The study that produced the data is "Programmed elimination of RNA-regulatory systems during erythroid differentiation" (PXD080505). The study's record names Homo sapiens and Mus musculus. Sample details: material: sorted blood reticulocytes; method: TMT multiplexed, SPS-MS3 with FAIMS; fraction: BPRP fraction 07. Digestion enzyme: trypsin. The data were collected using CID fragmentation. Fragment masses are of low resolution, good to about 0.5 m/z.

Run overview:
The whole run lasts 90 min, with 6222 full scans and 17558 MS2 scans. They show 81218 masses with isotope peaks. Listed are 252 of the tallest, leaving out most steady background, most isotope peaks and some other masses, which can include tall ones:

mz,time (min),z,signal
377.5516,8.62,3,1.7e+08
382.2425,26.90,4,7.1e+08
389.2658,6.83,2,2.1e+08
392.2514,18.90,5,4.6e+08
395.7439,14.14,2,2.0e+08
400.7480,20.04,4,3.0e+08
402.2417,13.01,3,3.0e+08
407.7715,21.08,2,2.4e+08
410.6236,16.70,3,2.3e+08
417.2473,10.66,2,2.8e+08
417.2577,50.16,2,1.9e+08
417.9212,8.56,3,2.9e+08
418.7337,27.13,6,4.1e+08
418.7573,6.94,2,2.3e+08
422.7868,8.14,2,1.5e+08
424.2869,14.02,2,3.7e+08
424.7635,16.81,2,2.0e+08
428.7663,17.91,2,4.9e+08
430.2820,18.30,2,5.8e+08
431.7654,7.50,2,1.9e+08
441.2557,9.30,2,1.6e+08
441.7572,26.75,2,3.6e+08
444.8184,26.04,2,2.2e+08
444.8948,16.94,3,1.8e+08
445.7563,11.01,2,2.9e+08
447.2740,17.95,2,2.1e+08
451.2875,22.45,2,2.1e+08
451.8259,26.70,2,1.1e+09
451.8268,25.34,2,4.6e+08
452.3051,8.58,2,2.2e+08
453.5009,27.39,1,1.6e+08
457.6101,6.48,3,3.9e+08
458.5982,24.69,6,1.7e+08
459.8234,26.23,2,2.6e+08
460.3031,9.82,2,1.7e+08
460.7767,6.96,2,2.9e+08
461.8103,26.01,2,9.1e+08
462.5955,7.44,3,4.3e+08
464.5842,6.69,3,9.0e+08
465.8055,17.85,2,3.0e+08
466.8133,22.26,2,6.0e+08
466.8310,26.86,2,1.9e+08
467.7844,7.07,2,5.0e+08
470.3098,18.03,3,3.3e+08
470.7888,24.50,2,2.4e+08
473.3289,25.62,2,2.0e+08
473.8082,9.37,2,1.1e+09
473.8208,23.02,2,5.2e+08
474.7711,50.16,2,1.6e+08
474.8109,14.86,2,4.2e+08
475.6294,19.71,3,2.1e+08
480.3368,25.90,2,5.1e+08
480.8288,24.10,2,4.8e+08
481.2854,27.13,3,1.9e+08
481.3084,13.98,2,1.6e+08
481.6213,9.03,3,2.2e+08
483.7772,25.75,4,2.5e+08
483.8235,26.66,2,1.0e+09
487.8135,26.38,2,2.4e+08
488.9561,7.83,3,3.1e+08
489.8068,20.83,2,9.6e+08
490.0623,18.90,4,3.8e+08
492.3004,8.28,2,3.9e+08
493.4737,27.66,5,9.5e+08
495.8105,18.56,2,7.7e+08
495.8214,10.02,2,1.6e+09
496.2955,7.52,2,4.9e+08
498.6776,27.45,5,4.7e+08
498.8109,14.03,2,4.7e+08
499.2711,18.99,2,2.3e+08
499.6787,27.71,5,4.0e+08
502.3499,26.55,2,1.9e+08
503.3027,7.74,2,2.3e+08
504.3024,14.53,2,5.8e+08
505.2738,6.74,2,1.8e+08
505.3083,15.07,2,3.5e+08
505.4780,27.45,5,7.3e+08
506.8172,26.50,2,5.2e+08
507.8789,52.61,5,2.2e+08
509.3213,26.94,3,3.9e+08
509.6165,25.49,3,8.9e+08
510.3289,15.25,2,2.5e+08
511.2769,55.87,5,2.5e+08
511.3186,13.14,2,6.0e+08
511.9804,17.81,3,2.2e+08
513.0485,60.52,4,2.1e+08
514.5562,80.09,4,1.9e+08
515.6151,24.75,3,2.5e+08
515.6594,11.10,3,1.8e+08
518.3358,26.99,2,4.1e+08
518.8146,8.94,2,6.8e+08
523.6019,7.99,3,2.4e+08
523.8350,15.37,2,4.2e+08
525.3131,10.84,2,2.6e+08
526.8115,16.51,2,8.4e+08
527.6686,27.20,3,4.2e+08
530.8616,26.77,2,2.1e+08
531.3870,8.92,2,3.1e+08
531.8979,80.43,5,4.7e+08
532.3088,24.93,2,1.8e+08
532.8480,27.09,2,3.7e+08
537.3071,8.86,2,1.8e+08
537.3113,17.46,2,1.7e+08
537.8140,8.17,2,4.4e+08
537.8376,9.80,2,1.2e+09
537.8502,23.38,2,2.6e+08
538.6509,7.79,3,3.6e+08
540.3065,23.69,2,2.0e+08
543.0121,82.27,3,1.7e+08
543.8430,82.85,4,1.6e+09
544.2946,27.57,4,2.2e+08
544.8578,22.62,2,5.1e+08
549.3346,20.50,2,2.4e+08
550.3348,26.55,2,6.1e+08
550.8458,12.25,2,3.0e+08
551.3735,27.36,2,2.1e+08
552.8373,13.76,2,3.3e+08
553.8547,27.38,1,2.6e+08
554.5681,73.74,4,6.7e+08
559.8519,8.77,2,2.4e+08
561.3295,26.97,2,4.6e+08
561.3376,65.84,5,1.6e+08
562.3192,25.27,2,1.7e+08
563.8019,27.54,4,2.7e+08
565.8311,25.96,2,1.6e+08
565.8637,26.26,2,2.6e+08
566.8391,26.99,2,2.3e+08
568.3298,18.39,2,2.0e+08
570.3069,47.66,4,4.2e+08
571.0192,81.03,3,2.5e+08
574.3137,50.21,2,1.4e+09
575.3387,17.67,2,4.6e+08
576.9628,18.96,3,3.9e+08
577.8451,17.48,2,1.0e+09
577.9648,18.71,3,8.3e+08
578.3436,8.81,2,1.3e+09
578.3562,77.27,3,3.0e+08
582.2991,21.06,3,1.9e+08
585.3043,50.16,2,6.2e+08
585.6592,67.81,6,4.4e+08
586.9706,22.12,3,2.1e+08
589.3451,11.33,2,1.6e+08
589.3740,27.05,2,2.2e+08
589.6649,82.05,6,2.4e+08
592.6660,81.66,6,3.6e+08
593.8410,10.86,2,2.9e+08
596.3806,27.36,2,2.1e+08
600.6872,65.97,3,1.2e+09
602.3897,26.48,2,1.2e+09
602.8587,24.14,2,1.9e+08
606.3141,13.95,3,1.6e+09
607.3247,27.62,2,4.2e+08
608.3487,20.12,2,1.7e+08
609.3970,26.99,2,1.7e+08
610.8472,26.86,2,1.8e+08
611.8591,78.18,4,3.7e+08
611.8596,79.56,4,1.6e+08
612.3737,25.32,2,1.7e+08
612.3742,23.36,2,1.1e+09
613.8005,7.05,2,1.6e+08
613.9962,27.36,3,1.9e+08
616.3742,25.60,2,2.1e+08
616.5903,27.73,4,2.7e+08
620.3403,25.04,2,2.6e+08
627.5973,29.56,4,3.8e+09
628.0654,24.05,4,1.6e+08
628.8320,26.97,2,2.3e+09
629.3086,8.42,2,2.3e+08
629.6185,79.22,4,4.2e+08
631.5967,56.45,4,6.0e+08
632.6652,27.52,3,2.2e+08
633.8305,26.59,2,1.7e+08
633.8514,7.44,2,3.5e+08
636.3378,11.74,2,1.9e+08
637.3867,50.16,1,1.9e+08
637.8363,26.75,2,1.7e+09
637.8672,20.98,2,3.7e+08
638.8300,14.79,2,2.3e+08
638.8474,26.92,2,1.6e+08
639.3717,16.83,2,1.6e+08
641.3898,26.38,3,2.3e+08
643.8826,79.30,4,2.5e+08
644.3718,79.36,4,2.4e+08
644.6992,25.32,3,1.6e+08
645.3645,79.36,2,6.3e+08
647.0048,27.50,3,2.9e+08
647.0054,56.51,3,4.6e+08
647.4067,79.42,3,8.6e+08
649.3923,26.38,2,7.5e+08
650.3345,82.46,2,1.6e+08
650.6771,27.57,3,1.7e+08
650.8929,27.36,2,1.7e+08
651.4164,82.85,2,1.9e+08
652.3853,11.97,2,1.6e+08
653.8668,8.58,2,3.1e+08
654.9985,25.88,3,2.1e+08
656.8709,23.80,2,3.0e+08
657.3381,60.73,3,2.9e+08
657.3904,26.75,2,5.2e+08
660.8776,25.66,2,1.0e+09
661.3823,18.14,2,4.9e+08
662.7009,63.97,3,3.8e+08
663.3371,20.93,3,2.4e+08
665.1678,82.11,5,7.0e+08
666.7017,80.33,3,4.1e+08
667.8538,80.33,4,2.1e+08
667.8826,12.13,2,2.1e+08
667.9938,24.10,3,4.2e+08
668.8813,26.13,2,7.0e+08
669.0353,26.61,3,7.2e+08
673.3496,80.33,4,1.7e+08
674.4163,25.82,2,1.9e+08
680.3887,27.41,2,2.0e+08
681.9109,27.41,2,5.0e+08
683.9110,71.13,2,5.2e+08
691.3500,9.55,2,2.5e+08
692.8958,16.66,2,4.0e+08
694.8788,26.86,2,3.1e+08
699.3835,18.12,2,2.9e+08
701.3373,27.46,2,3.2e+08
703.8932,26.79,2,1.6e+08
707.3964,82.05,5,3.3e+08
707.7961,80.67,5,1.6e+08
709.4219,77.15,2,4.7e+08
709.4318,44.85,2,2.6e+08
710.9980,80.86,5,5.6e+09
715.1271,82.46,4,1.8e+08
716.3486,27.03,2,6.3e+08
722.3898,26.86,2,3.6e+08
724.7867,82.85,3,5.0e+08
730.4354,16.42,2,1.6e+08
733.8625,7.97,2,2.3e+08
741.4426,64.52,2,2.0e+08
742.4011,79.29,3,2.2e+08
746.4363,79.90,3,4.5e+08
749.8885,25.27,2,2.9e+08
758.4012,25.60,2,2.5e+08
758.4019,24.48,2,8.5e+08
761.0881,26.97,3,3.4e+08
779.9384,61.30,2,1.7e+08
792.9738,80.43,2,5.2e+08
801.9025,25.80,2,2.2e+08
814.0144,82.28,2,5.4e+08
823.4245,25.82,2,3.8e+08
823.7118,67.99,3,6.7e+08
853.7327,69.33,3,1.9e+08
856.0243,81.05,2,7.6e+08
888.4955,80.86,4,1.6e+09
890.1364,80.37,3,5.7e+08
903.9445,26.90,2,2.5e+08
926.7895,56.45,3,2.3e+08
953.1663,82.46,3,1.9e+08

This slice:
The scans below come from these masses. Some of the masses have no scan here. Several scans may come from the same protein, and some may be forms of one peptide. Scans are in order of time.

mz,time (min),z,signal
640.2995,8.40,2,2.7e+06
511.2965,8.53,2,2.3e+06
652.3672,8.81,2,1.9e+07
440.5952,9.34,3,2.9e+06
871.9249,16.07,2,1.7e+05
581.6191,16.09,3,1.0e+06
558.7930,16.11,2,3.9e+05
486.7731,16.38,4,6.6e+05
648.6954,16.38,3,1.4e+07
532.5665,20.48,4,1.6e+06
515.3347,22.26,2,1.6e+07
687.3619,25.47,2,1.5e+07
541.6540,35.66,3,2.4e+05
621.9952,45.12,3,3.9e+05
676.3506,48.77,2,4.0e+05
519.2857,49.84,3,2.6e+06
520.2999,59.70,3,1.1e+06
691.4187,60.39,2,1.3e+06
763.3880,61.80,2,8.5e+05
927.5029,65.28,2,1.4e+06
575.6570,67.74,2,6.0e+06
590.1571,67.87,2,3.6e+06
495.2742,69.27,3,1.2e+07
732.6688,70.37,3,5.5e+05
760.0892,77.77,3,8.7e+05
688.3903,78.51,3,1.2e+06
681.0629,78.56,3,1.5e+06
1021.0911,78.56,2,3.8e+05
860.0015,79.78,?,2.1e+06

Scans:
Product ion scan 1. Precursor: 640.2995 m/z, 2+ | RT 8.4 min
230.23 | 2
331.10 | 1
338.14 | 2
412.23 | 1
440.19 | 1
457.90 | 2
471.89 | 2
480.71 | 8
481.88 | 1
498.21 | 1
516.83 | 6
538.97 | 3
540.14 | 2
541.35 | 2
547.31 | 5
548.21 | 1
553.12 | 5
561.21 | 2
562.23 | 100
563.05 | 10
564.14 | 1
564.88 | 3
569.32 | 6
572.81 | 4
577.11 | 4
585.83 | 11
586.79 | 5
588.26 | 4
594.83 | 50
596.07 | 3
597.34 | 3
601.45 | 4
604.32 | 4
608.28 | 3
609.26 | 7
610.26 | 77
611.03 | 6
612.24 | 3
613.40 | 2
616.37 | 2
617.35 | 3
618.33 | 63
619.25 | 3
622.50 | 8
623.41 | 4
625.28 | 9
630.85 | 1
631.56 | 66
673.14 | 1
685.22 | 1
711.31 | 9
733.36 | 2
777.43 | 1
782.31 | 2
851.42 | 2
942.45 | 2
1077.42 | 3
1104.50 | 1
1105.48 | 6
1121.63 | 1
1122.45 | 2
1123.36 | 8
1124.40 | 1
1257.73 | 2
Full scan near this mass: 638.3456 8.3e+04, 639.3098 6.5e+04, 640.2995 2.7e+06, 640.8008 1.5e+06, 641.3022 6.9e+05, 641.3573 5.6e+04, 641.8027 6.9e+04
Labelled peaks: 711.31 = y5, 569.32 = b3 +[TMT6plex]-TSE[Cation:Na], 1105.48 = b7, 1077.42 = a7, 631.56 = prec-H2O++
Candidates, best first: {"[TMT6plex]-TSEVNC[Carbamidomethyl]YR + a sodium ion in place of a proton (+21.982 Da) (site open)": 0.90}

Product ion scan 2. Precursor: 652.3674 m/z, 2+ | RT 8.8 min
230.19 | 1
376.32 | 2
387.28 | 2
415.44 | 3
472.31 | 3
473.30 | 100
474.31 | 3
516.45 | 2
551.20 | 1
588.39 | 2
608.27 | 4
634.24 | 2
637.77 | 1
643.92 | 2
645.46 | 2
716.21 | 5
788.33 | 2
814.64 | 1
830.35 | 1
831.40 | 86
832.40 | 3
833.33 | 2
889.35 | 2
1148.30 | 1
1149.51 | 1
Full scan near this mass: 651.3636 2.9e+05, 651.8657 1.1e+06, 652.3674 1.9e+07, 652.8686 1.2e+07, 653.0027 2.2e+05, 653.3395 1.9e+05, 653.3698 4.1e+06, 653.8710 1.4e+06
Labelled peaks: 376.32 = y1 +K[TMT6plex], 473.30 = y2 +P, 588.39 = y3 +D, 415.44 = b2 +[TMT6plex]-NA, 516.45 = b3 +T, 645.46 = b4 +E, 716.21 = b5 +A, 831.40 = b6 +D, 474.31 = y2 isotope, 832.40 = b6 isotope
Candidates, best first: {"[TMT6plex]-NATEADPK[TMT6plex]": 0.99}

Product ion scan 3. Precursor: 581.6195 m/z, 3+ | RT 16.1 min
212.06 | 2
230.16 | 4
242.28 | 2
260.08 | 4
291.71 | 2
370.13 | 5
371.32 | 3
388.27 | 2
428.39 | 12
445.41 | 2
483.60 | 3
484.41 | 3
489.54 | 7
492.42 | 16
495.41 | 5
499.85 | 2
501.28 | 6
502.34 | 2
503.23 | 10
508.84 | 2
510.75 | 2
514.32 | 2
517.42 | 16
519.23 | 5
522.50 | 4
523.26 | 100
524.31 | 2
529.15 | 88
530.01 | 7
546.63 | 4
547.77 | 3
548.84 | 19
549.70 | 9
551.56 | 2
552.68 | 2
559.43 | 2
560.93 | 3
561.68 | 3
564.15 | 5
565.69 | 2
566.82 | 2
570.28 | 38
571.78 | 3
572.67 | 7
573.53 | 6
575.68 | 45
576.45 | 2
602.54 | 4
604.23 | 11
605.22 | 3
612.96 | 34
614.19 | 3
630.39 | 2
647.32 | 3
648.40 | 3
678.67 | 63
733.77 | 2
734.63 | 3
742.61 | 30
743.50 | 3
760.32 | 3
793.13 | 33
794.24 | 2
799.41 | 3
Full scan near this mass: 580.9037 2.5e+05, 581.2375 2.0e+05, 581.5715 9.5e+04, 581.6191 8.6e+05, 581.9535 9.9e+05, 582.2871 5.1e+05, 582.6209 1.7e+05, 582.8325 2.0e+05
Labelled peaks: 428.39 = y7++, 492.42 = y8++ +Q, 548.84 = y9++ +L, 612.96 = y10++ +Q, 678.67 = y11++ +M, 742.61 = y12++ +Q, 793.13 = y13++ +T, 529.15 = y13+++, 260.08 = b3 +SAT, 388.27 = b4 +Q, 519.23 = b5 +M, 647.32 = b6 +Q, 760.32 = b7 +L, 575.68 = prec-H2O+++
Candidates, best first: {"SATQMQLQC[Carbamidomethyl]LHAAQR": 0.99}

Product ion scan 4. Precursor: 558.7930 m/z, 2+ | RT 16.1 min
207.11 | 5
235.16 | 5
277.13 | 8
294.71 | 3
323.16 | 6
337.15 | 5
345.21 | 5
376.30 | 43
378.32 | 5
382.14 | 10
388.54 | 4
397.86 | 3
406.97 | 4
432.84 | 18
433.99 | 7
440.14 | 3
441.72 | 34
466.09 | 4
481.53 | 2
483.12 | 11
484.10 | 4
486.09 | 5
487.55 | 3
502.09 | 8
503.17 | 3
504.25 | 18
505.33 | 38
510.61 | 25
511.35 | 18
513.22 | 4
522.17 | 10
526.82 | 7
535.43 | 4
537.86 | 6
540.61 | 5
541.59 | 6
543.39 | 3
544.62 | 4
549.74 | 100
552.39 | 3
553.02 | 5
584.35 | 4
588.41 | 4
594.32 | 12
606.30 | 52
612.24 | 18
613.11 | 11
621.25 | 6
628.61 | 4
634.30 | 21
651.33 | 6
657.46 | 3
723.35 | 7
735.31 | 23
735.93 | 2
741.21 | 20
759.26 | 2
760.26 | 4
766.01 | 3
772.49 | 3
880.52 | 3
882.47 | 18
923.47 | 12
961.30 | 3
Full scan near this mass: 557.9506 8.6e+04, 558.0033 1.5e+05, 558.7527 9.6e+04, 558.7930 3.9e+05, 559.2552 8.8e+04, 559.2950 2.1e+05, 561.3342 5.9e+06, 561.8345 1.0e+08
Labelled peaks: 376.30 = y1 +K[TMT6plex], 505.33 = y2 +E, 606.30 = y3 +T, 735.31 = y4 +E, 882.47 = y5 +F, 441.72 = y5++, 235.16 = b2 +AY, 382.14 = b3 +F, 612.24 = b5 +ET, 741.21 = b6 +E, 588.41 = y3-H2O, 432.84 = y5-H2O++, 594.32 = b5-H2O, 723.35 = b6-H2O, 207.11 = a2, 549.74 = prec-H2O++
Candidates, best first: {"AYFETEK[TMT6plex]": 0.98}

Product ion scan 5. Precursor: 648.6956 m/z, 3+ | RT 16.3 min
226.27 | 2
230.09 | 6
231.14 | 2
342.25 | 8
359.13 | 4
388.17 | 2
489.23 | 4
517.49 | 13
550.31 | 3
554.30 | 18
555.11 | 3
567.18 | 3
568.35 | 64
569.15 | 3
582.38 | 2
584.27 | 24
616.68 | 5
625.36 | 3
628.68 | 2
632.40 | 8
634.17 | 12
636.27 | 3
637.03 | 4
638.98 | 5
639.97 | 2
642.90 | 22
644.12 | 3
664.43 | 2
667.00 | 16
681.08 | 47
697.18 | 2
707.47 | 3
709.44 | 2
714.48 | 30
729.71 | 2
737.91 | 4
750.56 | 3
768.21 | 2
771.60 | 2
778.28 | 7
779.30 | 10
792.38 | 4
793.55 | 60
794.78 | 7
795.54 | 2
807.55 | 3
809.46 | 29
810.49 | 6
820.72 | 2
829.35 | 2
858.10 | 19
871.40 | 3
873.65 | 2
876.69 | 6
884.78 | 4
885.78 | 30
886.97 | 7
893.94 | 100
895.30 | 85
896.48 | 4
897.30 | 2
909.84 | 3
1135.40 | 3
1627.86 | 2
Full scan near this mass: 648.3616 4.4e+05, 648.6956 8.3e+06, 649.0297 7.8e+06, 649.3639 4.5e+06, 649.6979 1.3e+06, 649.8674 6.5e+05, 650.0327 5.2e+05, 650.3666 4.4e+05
Labelled peaks: 359.13 = y3 +PSR, 584.27 = y5 +PQ, 809.46 = y7 +PQ, 714.48 = y10++ +FNK[TMT6plex], 779.30 = y11++ +E, 829.35 = y12++ +T, 388.17 = b2 +[TMT6plex]-GT, 517.49 = b3 +E, 664.43 = b4 +F, 778.28 = b5 +N, 568.35 = b6++ +K[TMT6plex], 681.08 = b8++ +PQ, 793.55 = b10++ +PQ, 885.78 = b12++ +PS, 342.25 = y3-NH3, 792.38 = y7-NH3, 489.23 = a3, 642.90 = prec-H2O+++, 810.49 = y7 isotope
Candidates, best first: {"[TMT6plex]-GTEFNK[TMT6plex]PQPQPSR": 0.99}

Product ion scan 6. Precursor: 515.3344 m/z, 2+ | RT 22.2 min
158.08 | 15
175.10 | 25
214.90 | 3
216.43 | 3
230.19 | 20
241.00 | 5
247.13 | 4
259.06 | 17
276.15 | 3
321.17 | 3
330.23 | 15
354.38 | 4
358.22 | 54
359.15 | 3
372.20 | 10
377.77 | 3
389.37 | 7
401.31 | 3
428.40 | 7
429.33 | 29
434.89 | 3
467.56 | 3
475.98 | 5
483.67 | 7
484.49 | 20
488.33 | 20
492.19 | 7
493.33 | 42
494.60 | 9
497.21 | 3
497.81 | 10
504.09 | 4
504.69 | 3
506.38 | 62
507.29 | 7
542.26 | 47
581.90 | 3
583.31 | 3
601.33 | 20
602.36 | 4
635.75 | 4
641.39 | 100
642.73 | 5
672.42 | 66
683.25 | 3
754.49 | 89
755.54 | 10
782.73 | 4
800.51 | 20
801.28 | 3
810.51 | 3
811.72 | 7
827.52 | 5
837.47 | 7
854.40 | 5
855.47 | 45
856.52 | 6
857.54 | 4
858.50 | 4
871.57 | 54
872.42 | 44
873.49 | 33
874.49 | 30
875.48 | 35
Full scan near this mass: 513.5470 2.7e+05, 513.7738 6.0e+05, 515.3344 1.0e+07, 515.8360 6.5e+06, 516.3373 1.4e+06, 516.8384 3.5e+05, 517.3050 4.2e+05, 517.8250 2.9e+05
Labelled peaks: 175.10 = y1 +R, 276.15 = y2 +T, 389.37 = y3 +L, 488.33 = y4 +V, 601.33 = y5 +I, 672.42 = y6 +A, 358.22 = b1 +[TMT6plex]-Q, 429.33 = b2 +A, 542.26 = b3 +I, 641.39 = b4 +V, 754.49 = b5 +L, 855.47 = b6 +T, 158.08 = y1-NH3, 259.06 = y2-NH3, 372.20 = y3-NH3, 583.31 = y5-H2O, 837.47 = b6-H2O, 330.23 = a1, 401.31 = a2, 827.52 = a6, 506.38 = prec-H2O++, 359.15 = b1 isotope, 602.36 = y5 isotope, 755.54 = b5 isotope, 856.52 = b6 isotope
Candidates, best first: {"[TMT6plex]-QAIVLTR": 0.99}

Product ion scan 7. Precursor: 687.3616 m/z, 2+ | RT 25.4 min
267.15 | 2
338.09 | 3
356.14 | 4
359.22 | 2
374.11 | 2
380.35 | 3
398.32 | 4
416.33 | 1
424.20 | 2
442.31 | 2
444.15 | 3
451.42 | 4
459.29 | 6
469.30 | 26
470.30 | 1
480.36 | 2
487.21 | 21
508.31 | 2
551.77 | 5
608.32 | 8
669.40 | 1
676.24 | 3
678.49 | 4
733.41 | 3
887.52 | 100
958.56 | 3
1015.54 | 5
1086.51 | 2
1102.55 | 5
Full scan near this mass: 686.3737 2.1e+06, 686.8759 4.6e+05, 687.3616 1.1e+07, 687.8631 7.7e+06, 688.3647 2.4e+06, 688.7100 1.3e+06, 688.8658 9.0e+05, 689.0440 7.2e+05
Labelled peaks: 451.42 = y3 +YLR, 508.31 = y4 +G, 676.24 = y6 +PA, 733.41 = y7 +G, 887.52 = y9 +PG, 444.15 = y9++, 958.56 = y10 +A, 1015.54 = y11 +G, 1102.55 = y12 +S, 551.77 = y12++, 608.32 = y13++ +L, 359.22 = b4, 487.21 = b6 +GA, 1086.51 = b13, 398.32 = b5-H2O, 469.30 = b6-H2O, 459.29 = a6, 678.49 = prec-H2O++, 470.30 = b6-H2O isotope
Candidates, best first: {"SALSGAPGGPAGYLR": 0.99}

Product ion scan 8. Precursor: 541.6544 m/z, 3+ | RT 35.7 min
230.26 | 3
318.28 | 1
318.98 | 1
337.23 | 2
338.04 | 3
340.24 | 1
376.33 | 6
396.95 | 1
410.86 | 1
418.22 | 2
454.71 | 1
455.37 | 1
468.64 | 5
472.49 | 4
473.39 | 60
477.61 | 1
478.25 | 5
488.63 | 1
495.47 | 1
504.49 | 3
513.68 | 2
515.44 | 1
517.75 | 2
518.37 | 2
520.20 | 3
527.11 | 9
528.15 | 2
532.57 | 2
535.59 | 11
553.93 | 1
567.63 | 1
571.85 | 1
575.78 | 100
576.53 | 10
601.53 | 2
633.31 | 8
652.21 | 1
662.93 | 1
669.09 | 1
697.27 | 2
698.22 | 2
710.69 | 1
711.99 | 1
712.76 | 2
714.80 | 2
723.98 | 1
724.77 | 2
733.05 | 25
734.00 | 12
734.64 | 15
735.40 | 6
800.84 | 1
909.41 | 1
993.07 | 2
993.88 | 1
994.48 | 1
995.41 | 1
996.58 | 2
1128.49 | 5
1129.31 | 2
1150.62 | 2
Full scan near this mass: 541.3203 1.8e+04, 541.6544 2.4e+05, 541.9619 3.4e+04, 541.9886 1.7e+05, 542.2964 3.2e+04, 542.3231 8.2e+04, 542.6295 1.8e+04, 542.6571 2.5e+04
Labelled peaks: 376.33 = y1 +K[TMT6plex], 473.39 = y2 +P, 575.78 = b9++, 535.59 = prec-H2O+++
Candidates, best first: {"[TMT6plex]-GSQVLVTVDPK[TMT6plex] + a sodium ion in place of a proton (+21.982 Da) (site open)": 0.90}

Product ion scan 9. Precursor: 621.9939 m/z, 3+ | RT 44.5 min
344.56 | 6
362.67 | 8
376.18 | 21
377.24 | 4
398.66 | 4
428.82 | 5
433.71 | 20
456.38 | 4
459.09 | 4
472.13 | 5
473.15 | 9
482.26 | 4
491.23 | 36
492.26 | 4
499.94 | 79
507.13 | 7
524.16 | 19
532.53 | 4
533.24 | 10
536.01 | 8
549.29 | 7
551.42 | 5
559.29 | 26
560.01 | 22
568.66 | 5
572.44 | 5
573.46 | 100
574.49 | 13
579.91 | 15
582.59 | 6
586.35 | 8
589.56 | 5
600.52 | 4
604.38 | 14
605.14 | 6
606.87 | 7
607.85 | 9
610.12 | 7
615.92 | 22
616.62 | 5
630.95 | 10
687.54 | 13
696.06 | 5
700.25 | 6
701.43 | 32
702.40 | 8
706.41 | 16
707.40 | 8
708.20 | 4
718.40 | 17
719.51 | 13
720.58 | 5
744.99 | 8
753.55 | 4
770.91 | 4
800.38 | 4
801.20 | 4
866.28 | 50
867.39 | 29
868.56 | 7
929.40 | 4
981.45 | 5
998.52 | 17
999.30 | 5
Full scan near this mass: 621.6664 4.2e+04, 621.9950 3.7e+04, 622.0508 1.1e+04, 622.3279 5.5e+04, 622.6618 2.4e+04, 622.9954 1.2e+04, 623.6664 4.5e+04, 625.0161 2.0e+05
Labelled peaks: 376.18 = y1 +K[TMT6plex], 491.23 = y2 +D, 604.38 = y3 +L, 701.43 = y4 +N[Ammonia-loss], 800.38 = y5 +V, 998.52 = y7 +PT, 499.94 = y7++, 579.91 = y8++ +C[Carbamidomethyl], 559.29 = b3 +[TMT6plex]-NQS, 706.41 = b4 +F, 866.28 = b5 +C[Carbamidomethyl], 433.71 = b5++, 482.26 = b6++ +P, 533.24 = b7++ +T, 630.95 = b9++ +VN[Ammonia-loss], 687.54 = b10++ +L, 744.99 = b11++ +D, 586.35 = y3-H2O, 573.46 = b8-H2O++, 615.92 = prec-H2O+++, 377.24 = y1 isotope, 492.26 = y2 isotope, 702.40 = y4 isotope, 707.40 = b4 isotope, 867.39 = b5 isotope
Candidates, best first: {"[TMT6plex]-NQSFC[Carbamidomethyl]PTVN[Ammonia-loss]LDK[TMT6plex]": 0.35}

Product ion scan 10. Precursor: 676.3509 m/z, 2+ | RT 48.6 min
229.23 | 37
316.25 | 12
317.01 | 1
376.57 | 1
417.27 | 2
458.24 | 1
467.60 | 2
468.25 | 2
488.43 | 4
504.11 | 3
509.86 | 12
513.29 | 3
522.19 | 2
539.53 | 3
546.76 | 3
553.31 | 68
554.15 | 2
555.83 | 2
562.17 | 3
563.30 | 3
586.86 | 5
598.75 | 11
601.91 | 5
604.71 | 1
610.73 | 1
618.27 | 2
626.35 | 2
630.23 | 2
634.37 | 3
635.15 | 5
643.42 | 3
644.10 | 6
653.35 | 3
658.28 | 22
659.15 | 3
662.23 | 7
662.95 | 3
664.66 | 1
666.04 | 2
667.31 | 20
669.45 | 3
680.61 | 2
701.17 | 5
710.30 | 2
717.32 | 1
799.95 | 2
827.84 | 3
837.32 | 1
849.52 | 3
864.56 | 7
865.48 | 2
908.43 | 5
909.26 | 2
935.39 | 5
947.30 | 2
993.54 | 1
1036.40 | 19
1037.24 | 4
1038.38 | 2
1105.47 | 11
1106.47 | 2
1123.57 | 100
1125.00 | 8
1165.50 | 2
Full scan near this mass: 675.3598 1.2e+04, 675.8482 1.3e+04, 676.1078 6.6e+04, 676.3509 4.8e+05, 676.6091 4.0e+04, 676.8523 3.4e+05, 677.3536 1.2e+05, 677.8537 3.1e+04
Labelled peaks: 229.23 = y2 +PL, 316.25 = y3 +S, 488.43 = y5 +AT, 630.23 = b4, 864.56 = b6 +SF, 935.39 = b7 +A, 1036.40 = b8 +T, 1123.57 = b9 +S, 1105.47 = b9-H2O, 667.31 = prec-H2O++, 865.48 = b6 isotope, 1037.24 = b8 isotope, 1106.47 = b9-H2O isotope
Candidates, best first: {"[TMT6plex]-EAAESFATSPL": 0.99}

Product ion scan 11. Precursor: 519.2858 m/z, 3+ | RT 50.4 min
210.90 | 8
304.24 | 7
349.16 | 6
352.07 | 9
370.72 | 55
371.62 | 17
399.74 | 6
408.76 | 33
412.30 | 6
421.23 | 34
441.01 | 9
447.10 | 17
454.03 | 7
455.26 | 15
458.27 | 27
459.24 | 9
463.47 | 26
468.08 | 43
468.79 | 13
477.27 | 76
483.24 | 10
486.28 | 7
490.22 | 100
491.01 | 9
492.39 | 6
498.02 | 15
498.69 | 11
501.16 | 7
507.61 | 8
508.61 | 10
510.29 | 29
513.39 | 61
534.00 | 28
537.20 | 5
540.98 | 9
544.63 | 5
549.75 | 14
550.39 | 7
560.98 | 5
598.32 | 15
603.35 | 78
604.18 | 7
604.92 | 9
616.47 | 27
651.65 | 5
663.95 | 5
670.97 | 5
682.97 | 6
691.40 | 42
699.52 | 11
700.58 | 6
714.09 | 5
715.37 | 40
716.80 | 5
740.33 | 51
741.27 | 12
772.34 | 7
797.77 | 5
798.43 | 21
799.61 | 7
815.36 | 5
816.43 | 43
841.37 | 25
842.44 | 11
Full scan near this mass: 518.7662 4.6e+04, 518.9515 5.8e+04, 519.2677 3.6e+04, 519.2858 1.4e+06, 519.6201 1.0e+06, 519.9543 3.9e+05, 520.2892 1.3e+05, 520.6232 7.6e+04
Labelled peaks: 304.24 = y2 +ER, 490.22 = y3 +W, 603.35 = y4 +L, 740.33 = y5 +H, 370.72 = y5++, 841.37 = y6 +T, 421.23 = y6++, 549.75 = y9++ +GTV, 458.27 = b2 +[TMT6plex]-ID, 616.47 = b4 +GT, 715.37 = b5 +V, 816.43 = b6 +T, 408.76 = b6++, 477.27 = b7++ +H, 534.00 = b8++ +L, 691.40 = b10++ +WE, 349.16 = b5-H2O++, 798.43 = b6-H2O, 598.32 = b4-H2O or y10-H2O++, 513.39 = prec-H2O+++, 459.24 = b2 isotope, 604.18 = y4 isotope, 741.27 = y5 isotope, 799.61 = b6-H2O isotope, 842.44 = y6 isotope
Candidates, best first: {"[TMT6plex]-IDGTVTHLWER": 0.99}

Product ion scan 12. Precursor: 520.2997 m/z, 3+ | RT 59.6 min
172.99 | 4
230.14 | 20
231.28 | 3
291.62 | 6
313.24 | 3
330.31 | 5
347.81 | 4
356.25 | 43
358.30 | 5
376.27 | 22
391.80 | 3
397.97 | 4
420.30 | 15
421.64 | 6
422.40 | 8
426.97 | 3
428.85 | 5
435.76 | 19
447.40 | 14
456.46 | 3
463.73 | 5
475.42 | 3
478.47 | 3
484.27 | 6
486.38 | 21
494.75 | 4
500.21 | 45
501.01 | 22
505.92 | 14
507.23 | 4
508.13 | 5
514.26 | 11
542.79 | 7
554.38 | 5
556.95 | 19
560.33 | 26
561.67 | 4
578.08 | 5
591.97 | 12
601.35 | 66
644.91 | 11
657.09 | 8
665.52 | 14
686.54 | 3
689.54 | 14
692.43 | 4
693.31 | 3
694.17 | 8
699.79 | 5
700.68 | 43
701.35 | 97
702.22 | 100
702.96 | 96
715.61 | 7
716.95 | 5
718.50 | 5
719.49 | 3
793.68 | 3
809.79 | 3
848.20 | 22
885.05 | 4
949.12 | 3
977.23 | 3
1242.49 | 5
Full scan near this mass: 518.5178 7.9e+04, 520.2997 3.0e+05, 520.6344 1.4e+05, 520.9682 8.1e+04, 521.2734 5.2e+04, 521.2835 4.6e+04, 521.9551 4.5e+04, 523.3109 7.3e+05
Labelled peaks: 376.27 = y1 +K[TMT6plex], 447.40 = y2 +A, 560.33 = y3 +I, 356.25 = y4++ +E[Cation:Na], 601.35 = y8++, 848.20 = b5, 500.21 = b6++ +E[Cation:Na], 556.95 = b7++ +I, 554.38 = b3-H2O, 701.35 = b4-H2O, 330.31 = a1, 514.26 = prec-H2O+++
Candidates, best first: {"[TMT6plex]-QLTFEEIAK[TMT6plex] and a sodium ion in place of a proton (+21.982 Da), position not fixed by the fragments": 0.90}

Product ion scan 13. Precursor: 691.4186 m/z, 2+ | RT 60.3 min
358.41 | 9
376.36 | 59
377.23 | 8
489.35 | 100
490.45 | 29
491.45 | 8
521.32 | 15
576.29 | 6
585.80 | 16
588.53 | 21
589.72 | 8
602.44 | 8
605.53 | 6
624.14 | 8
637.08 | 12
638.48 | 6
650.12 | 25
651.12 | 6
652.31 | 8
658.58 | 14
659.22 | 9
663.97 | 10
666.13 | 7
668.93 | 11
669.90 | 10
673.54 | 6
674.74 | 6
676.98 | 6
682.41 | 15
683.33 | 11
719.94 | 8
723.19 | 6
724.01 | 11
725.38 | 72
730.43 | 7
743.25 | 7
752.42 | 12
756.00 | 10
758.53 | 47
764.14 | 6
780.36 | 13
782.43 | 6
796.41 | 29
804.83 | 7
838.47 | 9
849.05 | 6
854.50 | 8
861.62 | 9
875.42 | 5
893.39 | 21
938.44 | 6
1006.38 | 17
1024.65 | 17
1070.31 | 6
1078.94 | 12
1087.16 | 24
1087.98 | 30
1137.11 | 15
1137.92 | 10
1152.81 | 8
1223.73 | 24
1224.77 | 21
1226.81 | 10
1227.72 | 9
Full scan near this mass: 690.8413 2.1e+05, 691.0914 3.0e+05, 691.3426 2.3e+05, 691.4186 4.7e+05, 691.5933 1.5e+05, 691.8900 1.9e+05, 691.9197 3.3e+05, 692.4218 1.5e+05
Labelled peaks: 376.36 = y1 +K[TMT6plex], 489.35 = y2 +L, 602.44 = y3 +L, 730.43 = y4 +Q, 861.62 = y5 +M, 1024.65 = y6 +Y, 521.32 = b3 +[TMT6plex]-GAY, 652.31 = b4 +M, 780.36 = b5 +Q, 893.39 = b6 +L, 1006.38 = b7 +L, 875.42 = b6-H2O, 682.41 = prec-H2O++, 377.23 = y1 isotope, 490.45 = y2 isotope
Candidates, best first: {"[TMT6plex]-GAYMQLLK[TMT6plex]": 0.99}

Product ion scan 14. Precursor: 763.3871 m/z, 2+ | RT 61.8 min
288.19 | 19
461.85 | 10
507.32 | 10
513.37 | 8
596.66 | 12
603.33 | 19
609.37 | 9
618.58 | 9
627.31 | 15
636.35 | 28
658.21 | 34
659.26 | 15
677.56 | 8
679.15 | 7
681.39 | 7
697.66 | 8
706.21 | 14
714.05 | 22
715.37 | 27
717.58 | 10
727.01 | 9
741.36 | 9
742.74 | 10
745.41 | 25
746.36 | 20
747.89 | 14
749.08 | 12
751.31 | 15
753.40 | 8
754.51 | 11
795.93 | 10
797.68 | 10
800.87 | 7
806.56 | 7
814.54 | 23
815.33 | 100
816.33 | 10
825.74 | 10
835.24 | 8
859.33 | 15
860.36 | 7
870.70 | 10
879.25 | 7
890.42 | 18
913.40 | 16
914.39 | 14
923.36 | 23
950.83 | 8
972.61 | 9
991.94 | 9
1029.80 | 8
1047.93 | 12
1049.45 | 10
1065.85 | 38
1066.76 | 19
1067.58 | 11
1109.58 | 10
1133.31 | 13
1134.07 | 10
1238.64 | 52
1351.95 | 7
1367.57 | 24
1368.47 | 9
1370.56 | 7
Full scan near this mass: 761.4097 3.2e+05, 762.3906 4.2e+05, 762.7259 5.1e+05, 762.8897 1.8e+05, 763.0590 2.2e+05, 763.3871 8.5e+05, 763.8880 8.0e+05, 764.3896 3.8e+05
Labelled peaks: 288.19 = y2 +LR, 603.33 = y4 +WE, 890.42 = y6 +WT, 507.32 = b2 +[TMT6plex]-YN, 636.35 = b3 +E, 923.36 = b5 +WT, 1109.58 = b6 +W, 1238.64 = b7 +E, 754.51 = prec-H2O++
Candidates, best first: {"[TMT6plex]-YNEWTWELR": 0.98}

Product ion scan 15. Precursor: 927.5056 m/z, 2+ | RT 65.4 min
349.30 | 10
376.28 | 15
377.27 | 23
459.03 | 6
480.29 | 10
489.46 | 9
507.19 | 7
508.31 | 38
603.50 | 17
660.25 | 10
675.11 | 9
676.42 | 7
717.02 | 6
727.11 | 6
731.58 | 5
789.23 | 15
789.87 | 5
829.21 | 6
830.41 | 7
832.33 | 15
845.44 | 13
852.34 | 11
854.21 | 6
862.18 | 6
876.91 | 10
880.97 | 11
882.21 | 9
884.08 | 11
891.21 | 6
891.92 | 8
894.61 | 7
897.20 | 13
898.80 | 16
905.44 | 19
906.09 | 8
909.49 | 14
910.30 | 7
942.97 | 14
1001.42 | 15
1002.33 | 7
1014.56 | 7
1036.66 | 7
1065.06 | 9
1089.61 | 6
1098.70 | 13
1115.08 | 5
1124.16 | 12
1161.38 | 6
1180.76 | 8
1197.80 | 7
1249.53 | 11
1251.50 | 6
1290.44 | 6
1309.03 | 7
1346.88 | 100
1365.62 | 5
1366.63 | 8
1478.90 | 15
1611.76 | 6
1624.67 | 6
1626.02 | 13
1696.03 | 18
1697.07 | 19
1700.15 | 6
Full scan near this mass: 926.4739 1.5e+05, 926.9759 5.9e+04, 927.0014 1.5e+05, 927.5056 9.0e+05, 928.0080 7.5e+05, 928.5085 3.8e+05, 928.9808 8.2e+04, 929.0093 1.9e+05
Labelled peaks: 376.28 = y1 +K[TMT6plex], 489.46 = y2 +L, 603.50 = y3 +N, 731.58 = y5 +GA, 832.33 = y6 +T, 1089.61 = y9 +SGL, 1249.53 = y10 +C[Carbamidomethyl], 1346.88 = y11 +P, 377.27 = b1 +[TMT6plex]-F, 508.31 = b2 +M, 852.34 = b5 +PC[Carbamidomethyl]S, 909.49 = b6 +G, 1180.76 = b9 +LTG, 1251.50 = b10 +A, 1365.62 = b11 +N, 1478.90 = b12 +L, 349.30 = a1, 480.29 = a2, 910.30 = b6 isotope
Candidates, best first: {"[TMT6plex]-FMPC[Carbamidomethyl]SGLTGANLK[TMT6plex]": 0.65, "[TMT6plex]-FMPC[Carbamidomethyl]SGLTGANIK[TMT6plex]": 0.30}

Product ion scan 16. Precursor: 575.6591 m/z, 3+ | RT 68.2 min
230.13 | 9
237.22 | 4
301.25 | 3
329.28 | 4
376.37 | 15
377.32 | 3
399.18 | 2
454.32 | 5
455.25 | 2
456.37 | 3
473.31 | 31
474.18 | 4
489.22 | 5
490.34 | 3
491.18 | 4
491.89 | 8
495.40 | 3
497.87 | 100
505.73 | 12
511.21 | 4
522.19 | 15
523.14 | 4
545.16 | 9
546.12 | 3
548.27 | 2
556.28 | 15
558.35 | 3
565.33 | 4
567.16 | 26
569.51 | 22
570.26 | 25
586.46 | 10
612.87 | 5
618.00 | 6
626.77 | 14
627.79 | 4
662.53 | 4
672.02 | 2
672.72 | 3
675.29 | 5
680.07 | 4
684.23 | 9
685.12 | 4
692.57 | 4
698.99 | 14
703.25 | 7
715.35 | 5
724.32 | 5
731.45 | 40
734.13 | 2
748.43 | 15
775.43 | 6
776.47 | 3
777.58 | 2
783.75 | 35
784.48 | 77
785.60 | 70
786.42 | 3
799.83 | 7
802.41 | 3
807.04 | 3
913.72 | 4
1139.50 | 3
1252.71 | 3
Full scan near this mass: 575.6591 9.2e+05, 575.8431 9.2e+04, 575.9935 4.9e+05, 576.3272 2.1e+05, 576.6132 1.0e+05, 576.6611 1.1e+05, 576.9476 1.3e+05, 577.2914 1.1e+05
Labelled peaks: nothing assigned
Candidates, best first: unidentified

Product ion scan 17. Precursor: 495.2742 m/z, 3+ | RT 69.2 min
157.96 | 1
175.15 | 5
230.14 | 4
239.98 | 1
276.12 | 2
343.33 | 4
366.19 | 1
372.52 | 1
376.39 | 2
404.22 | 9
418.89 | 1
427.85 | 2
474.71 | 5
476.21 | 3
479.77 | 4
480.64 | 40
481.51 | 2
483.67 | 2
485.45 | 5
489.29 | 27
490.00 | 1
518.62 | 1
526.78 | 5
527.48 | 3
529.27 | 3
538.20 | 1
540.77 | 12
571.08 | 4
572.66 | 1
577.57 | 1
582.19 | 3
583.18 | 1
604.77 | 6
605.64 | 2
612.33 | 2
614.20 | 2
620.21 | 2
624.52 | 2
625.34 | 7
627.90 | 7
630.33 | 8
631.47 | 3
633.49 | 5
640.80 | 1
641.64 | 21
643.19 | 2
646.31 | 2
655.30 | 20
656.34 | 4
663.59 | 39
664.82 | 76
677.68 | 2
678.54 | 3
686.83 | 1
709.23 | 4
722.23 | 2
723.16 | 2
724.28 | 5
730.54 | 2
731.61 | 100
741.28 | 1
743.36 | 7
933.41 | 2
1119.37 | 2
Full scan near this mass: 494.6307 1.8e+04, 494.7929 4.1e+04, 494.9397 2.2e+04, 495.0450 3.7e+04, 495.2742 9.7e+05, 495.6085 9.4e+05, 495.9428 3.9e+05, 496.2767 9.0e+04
Labelled peaks: 175.15 = y1 +R, 404.22 = y3 +QT, 427.85 = y7++, 343.33 = b1 +[TMT6plex]-L, 529.27 = b2 +W, 630.33 = b3 +T, 743.36 = b4 +L, 540.77 = b7++ +VSE[Cation:Na], 604.77 = b8++ +Q, 655.30 = b9++ +T, 724.28 = y6-NH3, 612.33 = b3-H2O, 489.29 = prec-H2O+++, 631.47 = b3 isotope
Candidates, best first: {"[TMT6plex]-LWTLVSEQTR with a sodium ion in place of a proton (+21.982 Da) (unlocalised)": 0.40}

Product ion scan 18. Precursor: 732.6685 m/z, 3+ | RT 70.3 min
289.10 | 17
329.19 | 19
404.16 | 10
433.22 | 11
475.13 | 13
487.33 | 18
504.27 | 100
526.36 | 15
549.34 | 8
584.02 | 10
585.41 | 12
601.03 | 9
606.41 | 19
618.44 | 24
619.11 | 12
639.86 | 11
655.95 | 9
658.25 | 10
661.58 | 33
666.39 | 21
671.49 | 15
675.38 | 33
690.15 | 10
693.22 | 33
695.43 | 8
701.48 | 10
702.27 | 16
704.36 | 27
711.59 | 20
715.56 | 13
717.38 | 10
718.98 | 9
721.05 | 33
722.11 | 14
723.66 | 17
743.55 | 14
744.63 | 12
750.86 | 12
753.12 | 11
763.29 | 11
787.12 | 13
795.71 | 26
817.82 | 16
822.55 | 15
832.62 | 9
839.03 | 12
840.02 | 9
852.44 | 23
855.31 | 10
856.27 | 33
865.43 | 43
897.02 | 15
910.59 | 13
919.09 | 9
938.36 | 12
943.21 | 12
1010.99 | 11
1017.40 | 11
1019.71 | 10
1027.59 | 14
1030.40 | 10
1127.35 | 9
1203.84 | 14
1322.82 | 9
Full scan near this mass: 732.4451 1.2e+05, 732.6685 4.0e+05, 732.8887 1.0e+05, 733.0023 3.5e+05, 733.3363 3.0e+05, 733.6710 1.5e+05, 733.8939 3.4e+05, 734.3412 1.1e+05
Labelled peaks: 289.10 = y2 +NR, 404.16 = y3 +D, 475.13 = y4 +A, 693.22 = y6 +SM, 856.27 = y7 +Y, 1030.40 = y9 +SS, 666.39 = y11++ +WD, 329.19 = b1 +[TMT6plex]-V, 702.27 = b4 +PEF, 865.43 = b5 +Y, 897.02 = b13++, 618.44 = b8-H2O++, 661.58 = b9-H2O++, 852.44 = b12-H2O++
Candidates, best first: {"[TMT6plex]-VPEFYWDSSYSMADNR": 0.99}

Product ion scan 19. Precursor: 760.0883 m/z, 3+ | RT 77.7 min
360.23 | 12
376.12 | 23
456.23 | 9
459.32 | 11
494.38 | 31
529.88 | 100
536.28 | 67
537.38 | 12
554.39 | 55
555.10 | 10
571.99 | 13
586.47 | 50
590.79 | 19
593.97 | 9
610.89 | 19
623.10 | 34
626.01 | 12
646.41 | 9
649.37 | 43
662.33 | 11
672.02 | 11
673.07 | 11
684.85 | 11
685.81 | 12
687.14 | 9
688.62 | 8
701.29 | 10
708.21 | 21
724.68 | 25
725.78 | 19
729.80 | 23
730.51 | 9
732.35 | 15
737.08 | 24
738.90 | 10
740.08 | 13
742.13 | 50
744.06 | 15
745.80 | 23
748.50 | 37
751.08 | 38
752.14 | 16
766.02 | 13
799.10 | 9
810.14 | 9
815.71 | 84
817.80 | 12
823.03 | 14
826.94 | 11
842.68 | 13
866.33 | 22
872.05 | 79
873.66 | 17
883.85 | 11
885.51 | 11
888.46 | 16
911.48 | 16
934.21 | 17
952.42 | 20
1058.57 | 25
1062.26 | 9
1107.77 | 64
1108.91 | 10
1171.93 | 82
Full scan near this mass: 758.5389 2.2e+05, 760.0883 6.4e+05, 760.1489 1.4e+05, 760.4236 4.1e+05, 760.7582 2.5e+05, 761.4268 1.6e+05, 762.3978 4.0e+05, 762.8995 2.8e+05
Labelled peaks: 376.12 = y1 +K[TMT6plex], 536.28 = y2 +C[Carbamidomethyl], 649.37 = y3 +I, 748.50 = y4 +V, 911.48 = y5 +Y, 1107.77 = y7 +PV, 554.39 = y7++, 610.89 = y8++ +L, 646.41 = y9++ +A, 724.68 = y11++ +GV, 888.46 = b6, 1058.57 = b8 +VA, 529.88 = b8++, 586.47 = b9++ +L, 766.02 = b12++ +PVY, 815.71 = b13++ +V, 872.05 = b14++ +I, 730.51 = y4-H2O, 459.32 = a2, 537.38 = y2 isotope, 1108.91 = y7 isotope
Candidates, best first: {"[TMT6plex]-QESQEGVALPVYVIC[Carbamidomethyl]K[TMT6plex]": 0.99}

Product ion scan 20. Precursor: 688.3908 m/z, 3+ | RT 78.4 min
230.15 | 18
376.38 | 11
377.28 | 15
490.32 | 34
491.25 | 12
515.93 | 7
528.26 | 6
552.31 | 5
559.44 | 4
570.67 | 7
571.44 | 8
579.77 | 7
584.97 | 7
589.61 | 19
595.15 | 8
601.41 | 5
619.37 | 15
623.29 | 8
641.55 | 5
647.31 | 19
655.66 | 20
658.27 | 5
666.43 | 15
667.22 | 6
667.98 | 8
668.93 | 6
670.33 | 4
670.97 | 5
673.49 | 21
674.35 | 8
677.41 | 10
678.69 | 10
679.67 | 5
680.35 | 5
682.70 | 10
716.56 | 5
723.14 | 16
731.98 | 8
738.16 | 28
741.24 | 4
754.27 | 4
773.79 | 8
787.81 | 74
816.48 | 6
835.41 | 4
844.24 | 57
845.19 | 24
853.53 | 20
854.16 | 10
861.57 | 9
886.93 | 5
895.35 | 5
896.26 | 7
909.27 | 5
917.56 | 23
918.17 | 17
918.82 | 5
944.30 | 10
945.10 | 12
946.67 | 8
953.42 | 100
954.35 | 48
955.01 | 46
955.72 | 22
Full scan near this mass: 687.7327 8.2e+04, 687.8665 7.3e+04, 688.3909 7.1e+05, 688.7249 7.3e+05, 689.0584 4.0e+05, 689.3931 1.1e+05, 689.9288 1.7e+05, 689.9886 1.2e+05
Labelled peaks: 376.38 = y1 +K[TMT6plex], 917.56 = y5, 515.93 = y6++ +I, 559.44 = y7++ +S, 738.16 = y11++, 844.24 = y13++ +LV, 377.28 = b1 +[TMT6plex]-F, 946.67 = b7, 655.66 = b10++ +SIY, 571.44 = b3-H2O, 490.32 = y2 or b2, 623.29 = y9++ or y3-H2O, 787.81 = y12++ or b12++, 682.70 = prec-H2O+++
Candidates, best first: {"[TMT6plex]-FLVTQGASIYIENK[TMT6plex] + a sodium ion in place of a proton (+21.982 Da) (site open)": 0.90}

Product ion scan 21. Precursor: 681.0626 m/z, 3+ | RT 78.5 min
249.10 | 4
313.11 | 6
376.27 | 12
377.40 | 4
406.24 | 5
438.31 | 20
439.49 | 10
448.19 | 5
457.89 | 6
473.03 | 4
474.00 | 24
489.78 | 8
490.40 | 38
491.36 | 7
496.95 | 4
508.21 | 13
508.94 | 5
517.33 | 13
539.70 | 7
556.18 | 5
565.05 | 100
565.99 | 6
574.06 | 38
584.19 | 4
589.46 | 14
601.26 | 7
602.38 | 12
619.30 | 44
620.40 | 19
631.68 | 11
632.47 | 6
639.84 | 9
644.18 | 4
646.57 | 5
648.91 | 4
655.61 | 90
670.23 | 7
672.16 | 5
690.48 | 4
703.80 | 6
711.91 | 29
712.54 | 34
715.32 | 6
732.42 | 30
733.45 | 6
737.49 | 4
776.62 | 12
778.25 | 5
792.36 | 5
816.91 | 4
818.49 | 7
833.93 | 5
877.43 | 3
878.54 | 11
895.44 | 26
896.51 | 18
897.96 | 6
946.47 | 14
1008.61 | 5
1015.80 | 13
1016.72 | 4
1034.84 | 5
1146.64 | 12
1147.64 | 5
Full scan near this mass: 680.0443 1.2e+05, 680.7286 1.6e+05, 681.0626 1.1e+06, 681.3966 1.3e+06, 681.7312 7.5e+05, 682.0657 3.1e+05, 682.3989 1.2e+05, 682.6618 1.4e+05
Compared with scan 20, the neutral mass is about 21.98 Da lighter. The peaks in common include that scan's b7, b10++ and y1. Shifted by that mass: scan 20's y5 to 895.44.
Labelled peaks: 376.27 = y1 +K[TMT6plex], 619.30 = y3 +EN, 732.42 = y4 +I, 895.44 = y5 +Y, 448.19 = y5++, 1008.61 = y6 +I, 589.46 = b3 +[TMT6plex]-FLV, 690.48 = b4 +T, 818.49 = b5 +Q, 438.31 = b6++ +G, 946.47 = b7 +A, 474.00 = b7++, 517.33 = b8++ +S, 1146.64 = b9 +I, 574.06 = b9++, 655.61 = b10++ +Y, 711.91 = b11++ +I, 601.26 = y3-H2O, 602.38 = y3-NH3, 877.43 = y5-H2O, 878.54 = y5-NH3, 508.21 = b8-H2O++, 565.05 = b9-H2O++, 490.40 = b2 or y2, 776.62 = y12++ or b12++, 377.40 = y1 isotope, 620.40 = y3 isotope, 733.45 = y4 isotope, 896.51 = y5 isotope, 1147.64 = b9 isotope
Candidates, best first: {"[TMT6plex]-FLVTQGASIYIENK[TMT6plex]": 0.99}

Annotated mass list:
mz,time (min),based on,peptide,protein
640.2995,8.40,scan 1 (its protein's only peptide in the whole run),[TMT6plex]-TSEVNC[Carbamidomethyl]YR + a sodium ion in place of a proton (+21.982 Da) (site open),Cnbp (rests on one peptide)
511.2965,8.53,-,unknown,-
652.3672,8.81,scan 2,[TMT6plex]-NATEADPK[TMT6plex],Ncapd2
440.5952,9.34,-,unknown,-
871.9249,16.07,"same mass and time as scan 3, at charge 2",SATQMQLQC[Carbamidomethyl]LHAAQR,Ercc6l
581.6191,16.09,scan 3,SATQMQLQC[Carbamidomethyl]LHAAQR,Ercc6l
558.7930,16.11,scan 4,AYFETEK[TMT6plex],Gspt1 (or a close relative)
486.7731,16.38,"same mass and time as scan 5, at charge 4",[TMT6plex]-GTEFNK[TMT6plex]PQPQPSR,Ercc6l
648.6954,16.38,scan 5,[TMT6plex]-GTEFNK[TMT6plex]PQPQPSR,Ercc6l
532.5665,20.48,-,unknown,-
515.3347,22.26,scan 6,[TMT6plex]-QAIVLTR,Ncapd2
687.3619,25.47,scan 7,SALSGAPGGPAGYLR,Pklr
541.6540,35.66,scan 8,"[TMT6plex]-GSQVLVTVDPK[TMT6plex] and a sodium ion in place of a proton (+21.982 Da), position not fixed by the fragments",Pklr
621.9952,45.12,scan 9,[TMT6plex]-NQSFC[Carbamidomethyl]PTVN[Ammonia-loss]LDK[TMT6plex] (only a guess),"Rpl27a, if the peptide is right"
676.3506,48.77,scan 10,[TMT6plex]-EAAESFATSPL,Pklr
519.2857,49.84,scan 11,[TMT6plex]-IDGTVTHLWER,Ercc6l
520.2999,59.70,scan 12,"[TMT6plex]-QLTFEEIAK[TMT6plex] plus a sodium ion in place of a proton (+21.982 Da), site not determined",Psmd13
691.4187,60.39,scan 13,[TMT6plex]-GAYMQLLK[TMT6plex],Gvin1 (or a close relative)
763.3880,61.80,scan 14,[TMT6plex]-YNEWTWELR,Gvin1
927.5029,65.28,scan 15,[TMT6plex]-FMPC[Carbamidomethyl]SGLTGANLK[TMT6plex] (I or L uncertain),Gspt1 (or a close relative)
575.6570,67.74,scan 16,unknown,-
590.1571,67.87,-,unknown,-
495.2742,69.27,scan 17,[TMT6plex]-LWTLVSEQTR + a sodium ion in place of a proton (+21.982 Da) (site open) (only a guess),"Rpl27a, if the peptide is right"
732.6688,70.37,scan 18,[TMT6plex]-VPEFYWDSSYSMADNR,Smg7
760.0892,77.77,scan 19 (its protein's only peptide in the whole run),[TMT6plex]-QESQEGVALPVYVIC[Carbamidomethyl]K[TMT6plex],Mocs3 (rests on one peptide)
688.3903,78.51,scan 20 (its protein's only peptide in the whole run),"[TMT6plex]-FLVTQGASIYIENK[TMT6plex] and a sodium ion in place of a proton (+21.982 Da), position not fixed by the fragments",Psmd10 (rests on one peptide)
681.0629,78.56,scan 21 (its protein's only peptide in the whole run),[TMT6plex]-FLVTQGASIYIENK[TMT6plex],Psmd10 (rests on one peptide)
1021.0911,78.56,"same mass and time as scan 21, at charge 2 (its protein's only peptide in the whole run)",[TMT6plex]-FLVTQGASIYIENK[TMT6plex],Psmd10 (rests on one peptide)
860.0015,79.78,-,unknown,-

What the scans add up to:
- Scans 2 and 6: 2 peptides of Condensin complex subunit 1 (Ncapd2, Q8K2Z4). These scans cover residues 529-535 and 894-901 of its 1392 residues.
- Scans 3, 5 and 11: 3 peptides of DNA excision repair protein ERCC-6-like (Ercc6l, Q8BHK9). These scans cover residues 509-519, 639-653 and 744-756 of its 1240 residues.
- Scans 4 and 15: 2 peptides of Eukaryotic peptide chain release factor GTP-binding subunit ERF3A (Gspt1, Q8R050). These scans cover residues 282-288 and 395-407 of its 636 residues. Each could also come from a close relative.
- Scans 7, 8 and 10: 3 peptides of Pyruvate kinase PKLR (Pklr, P53657). These scans cover residues 26-40, 136-146 and 180-190 of its 574 residues.
- Scans 13 and 14: 2 peptides of Interferon-induced very large GTPase 1 (Gvin1, Q80SU7). These scans cover residues 1523-1530 and 1757-1765 of its 2427 residues. 1 of the peptides could also come from a close relative.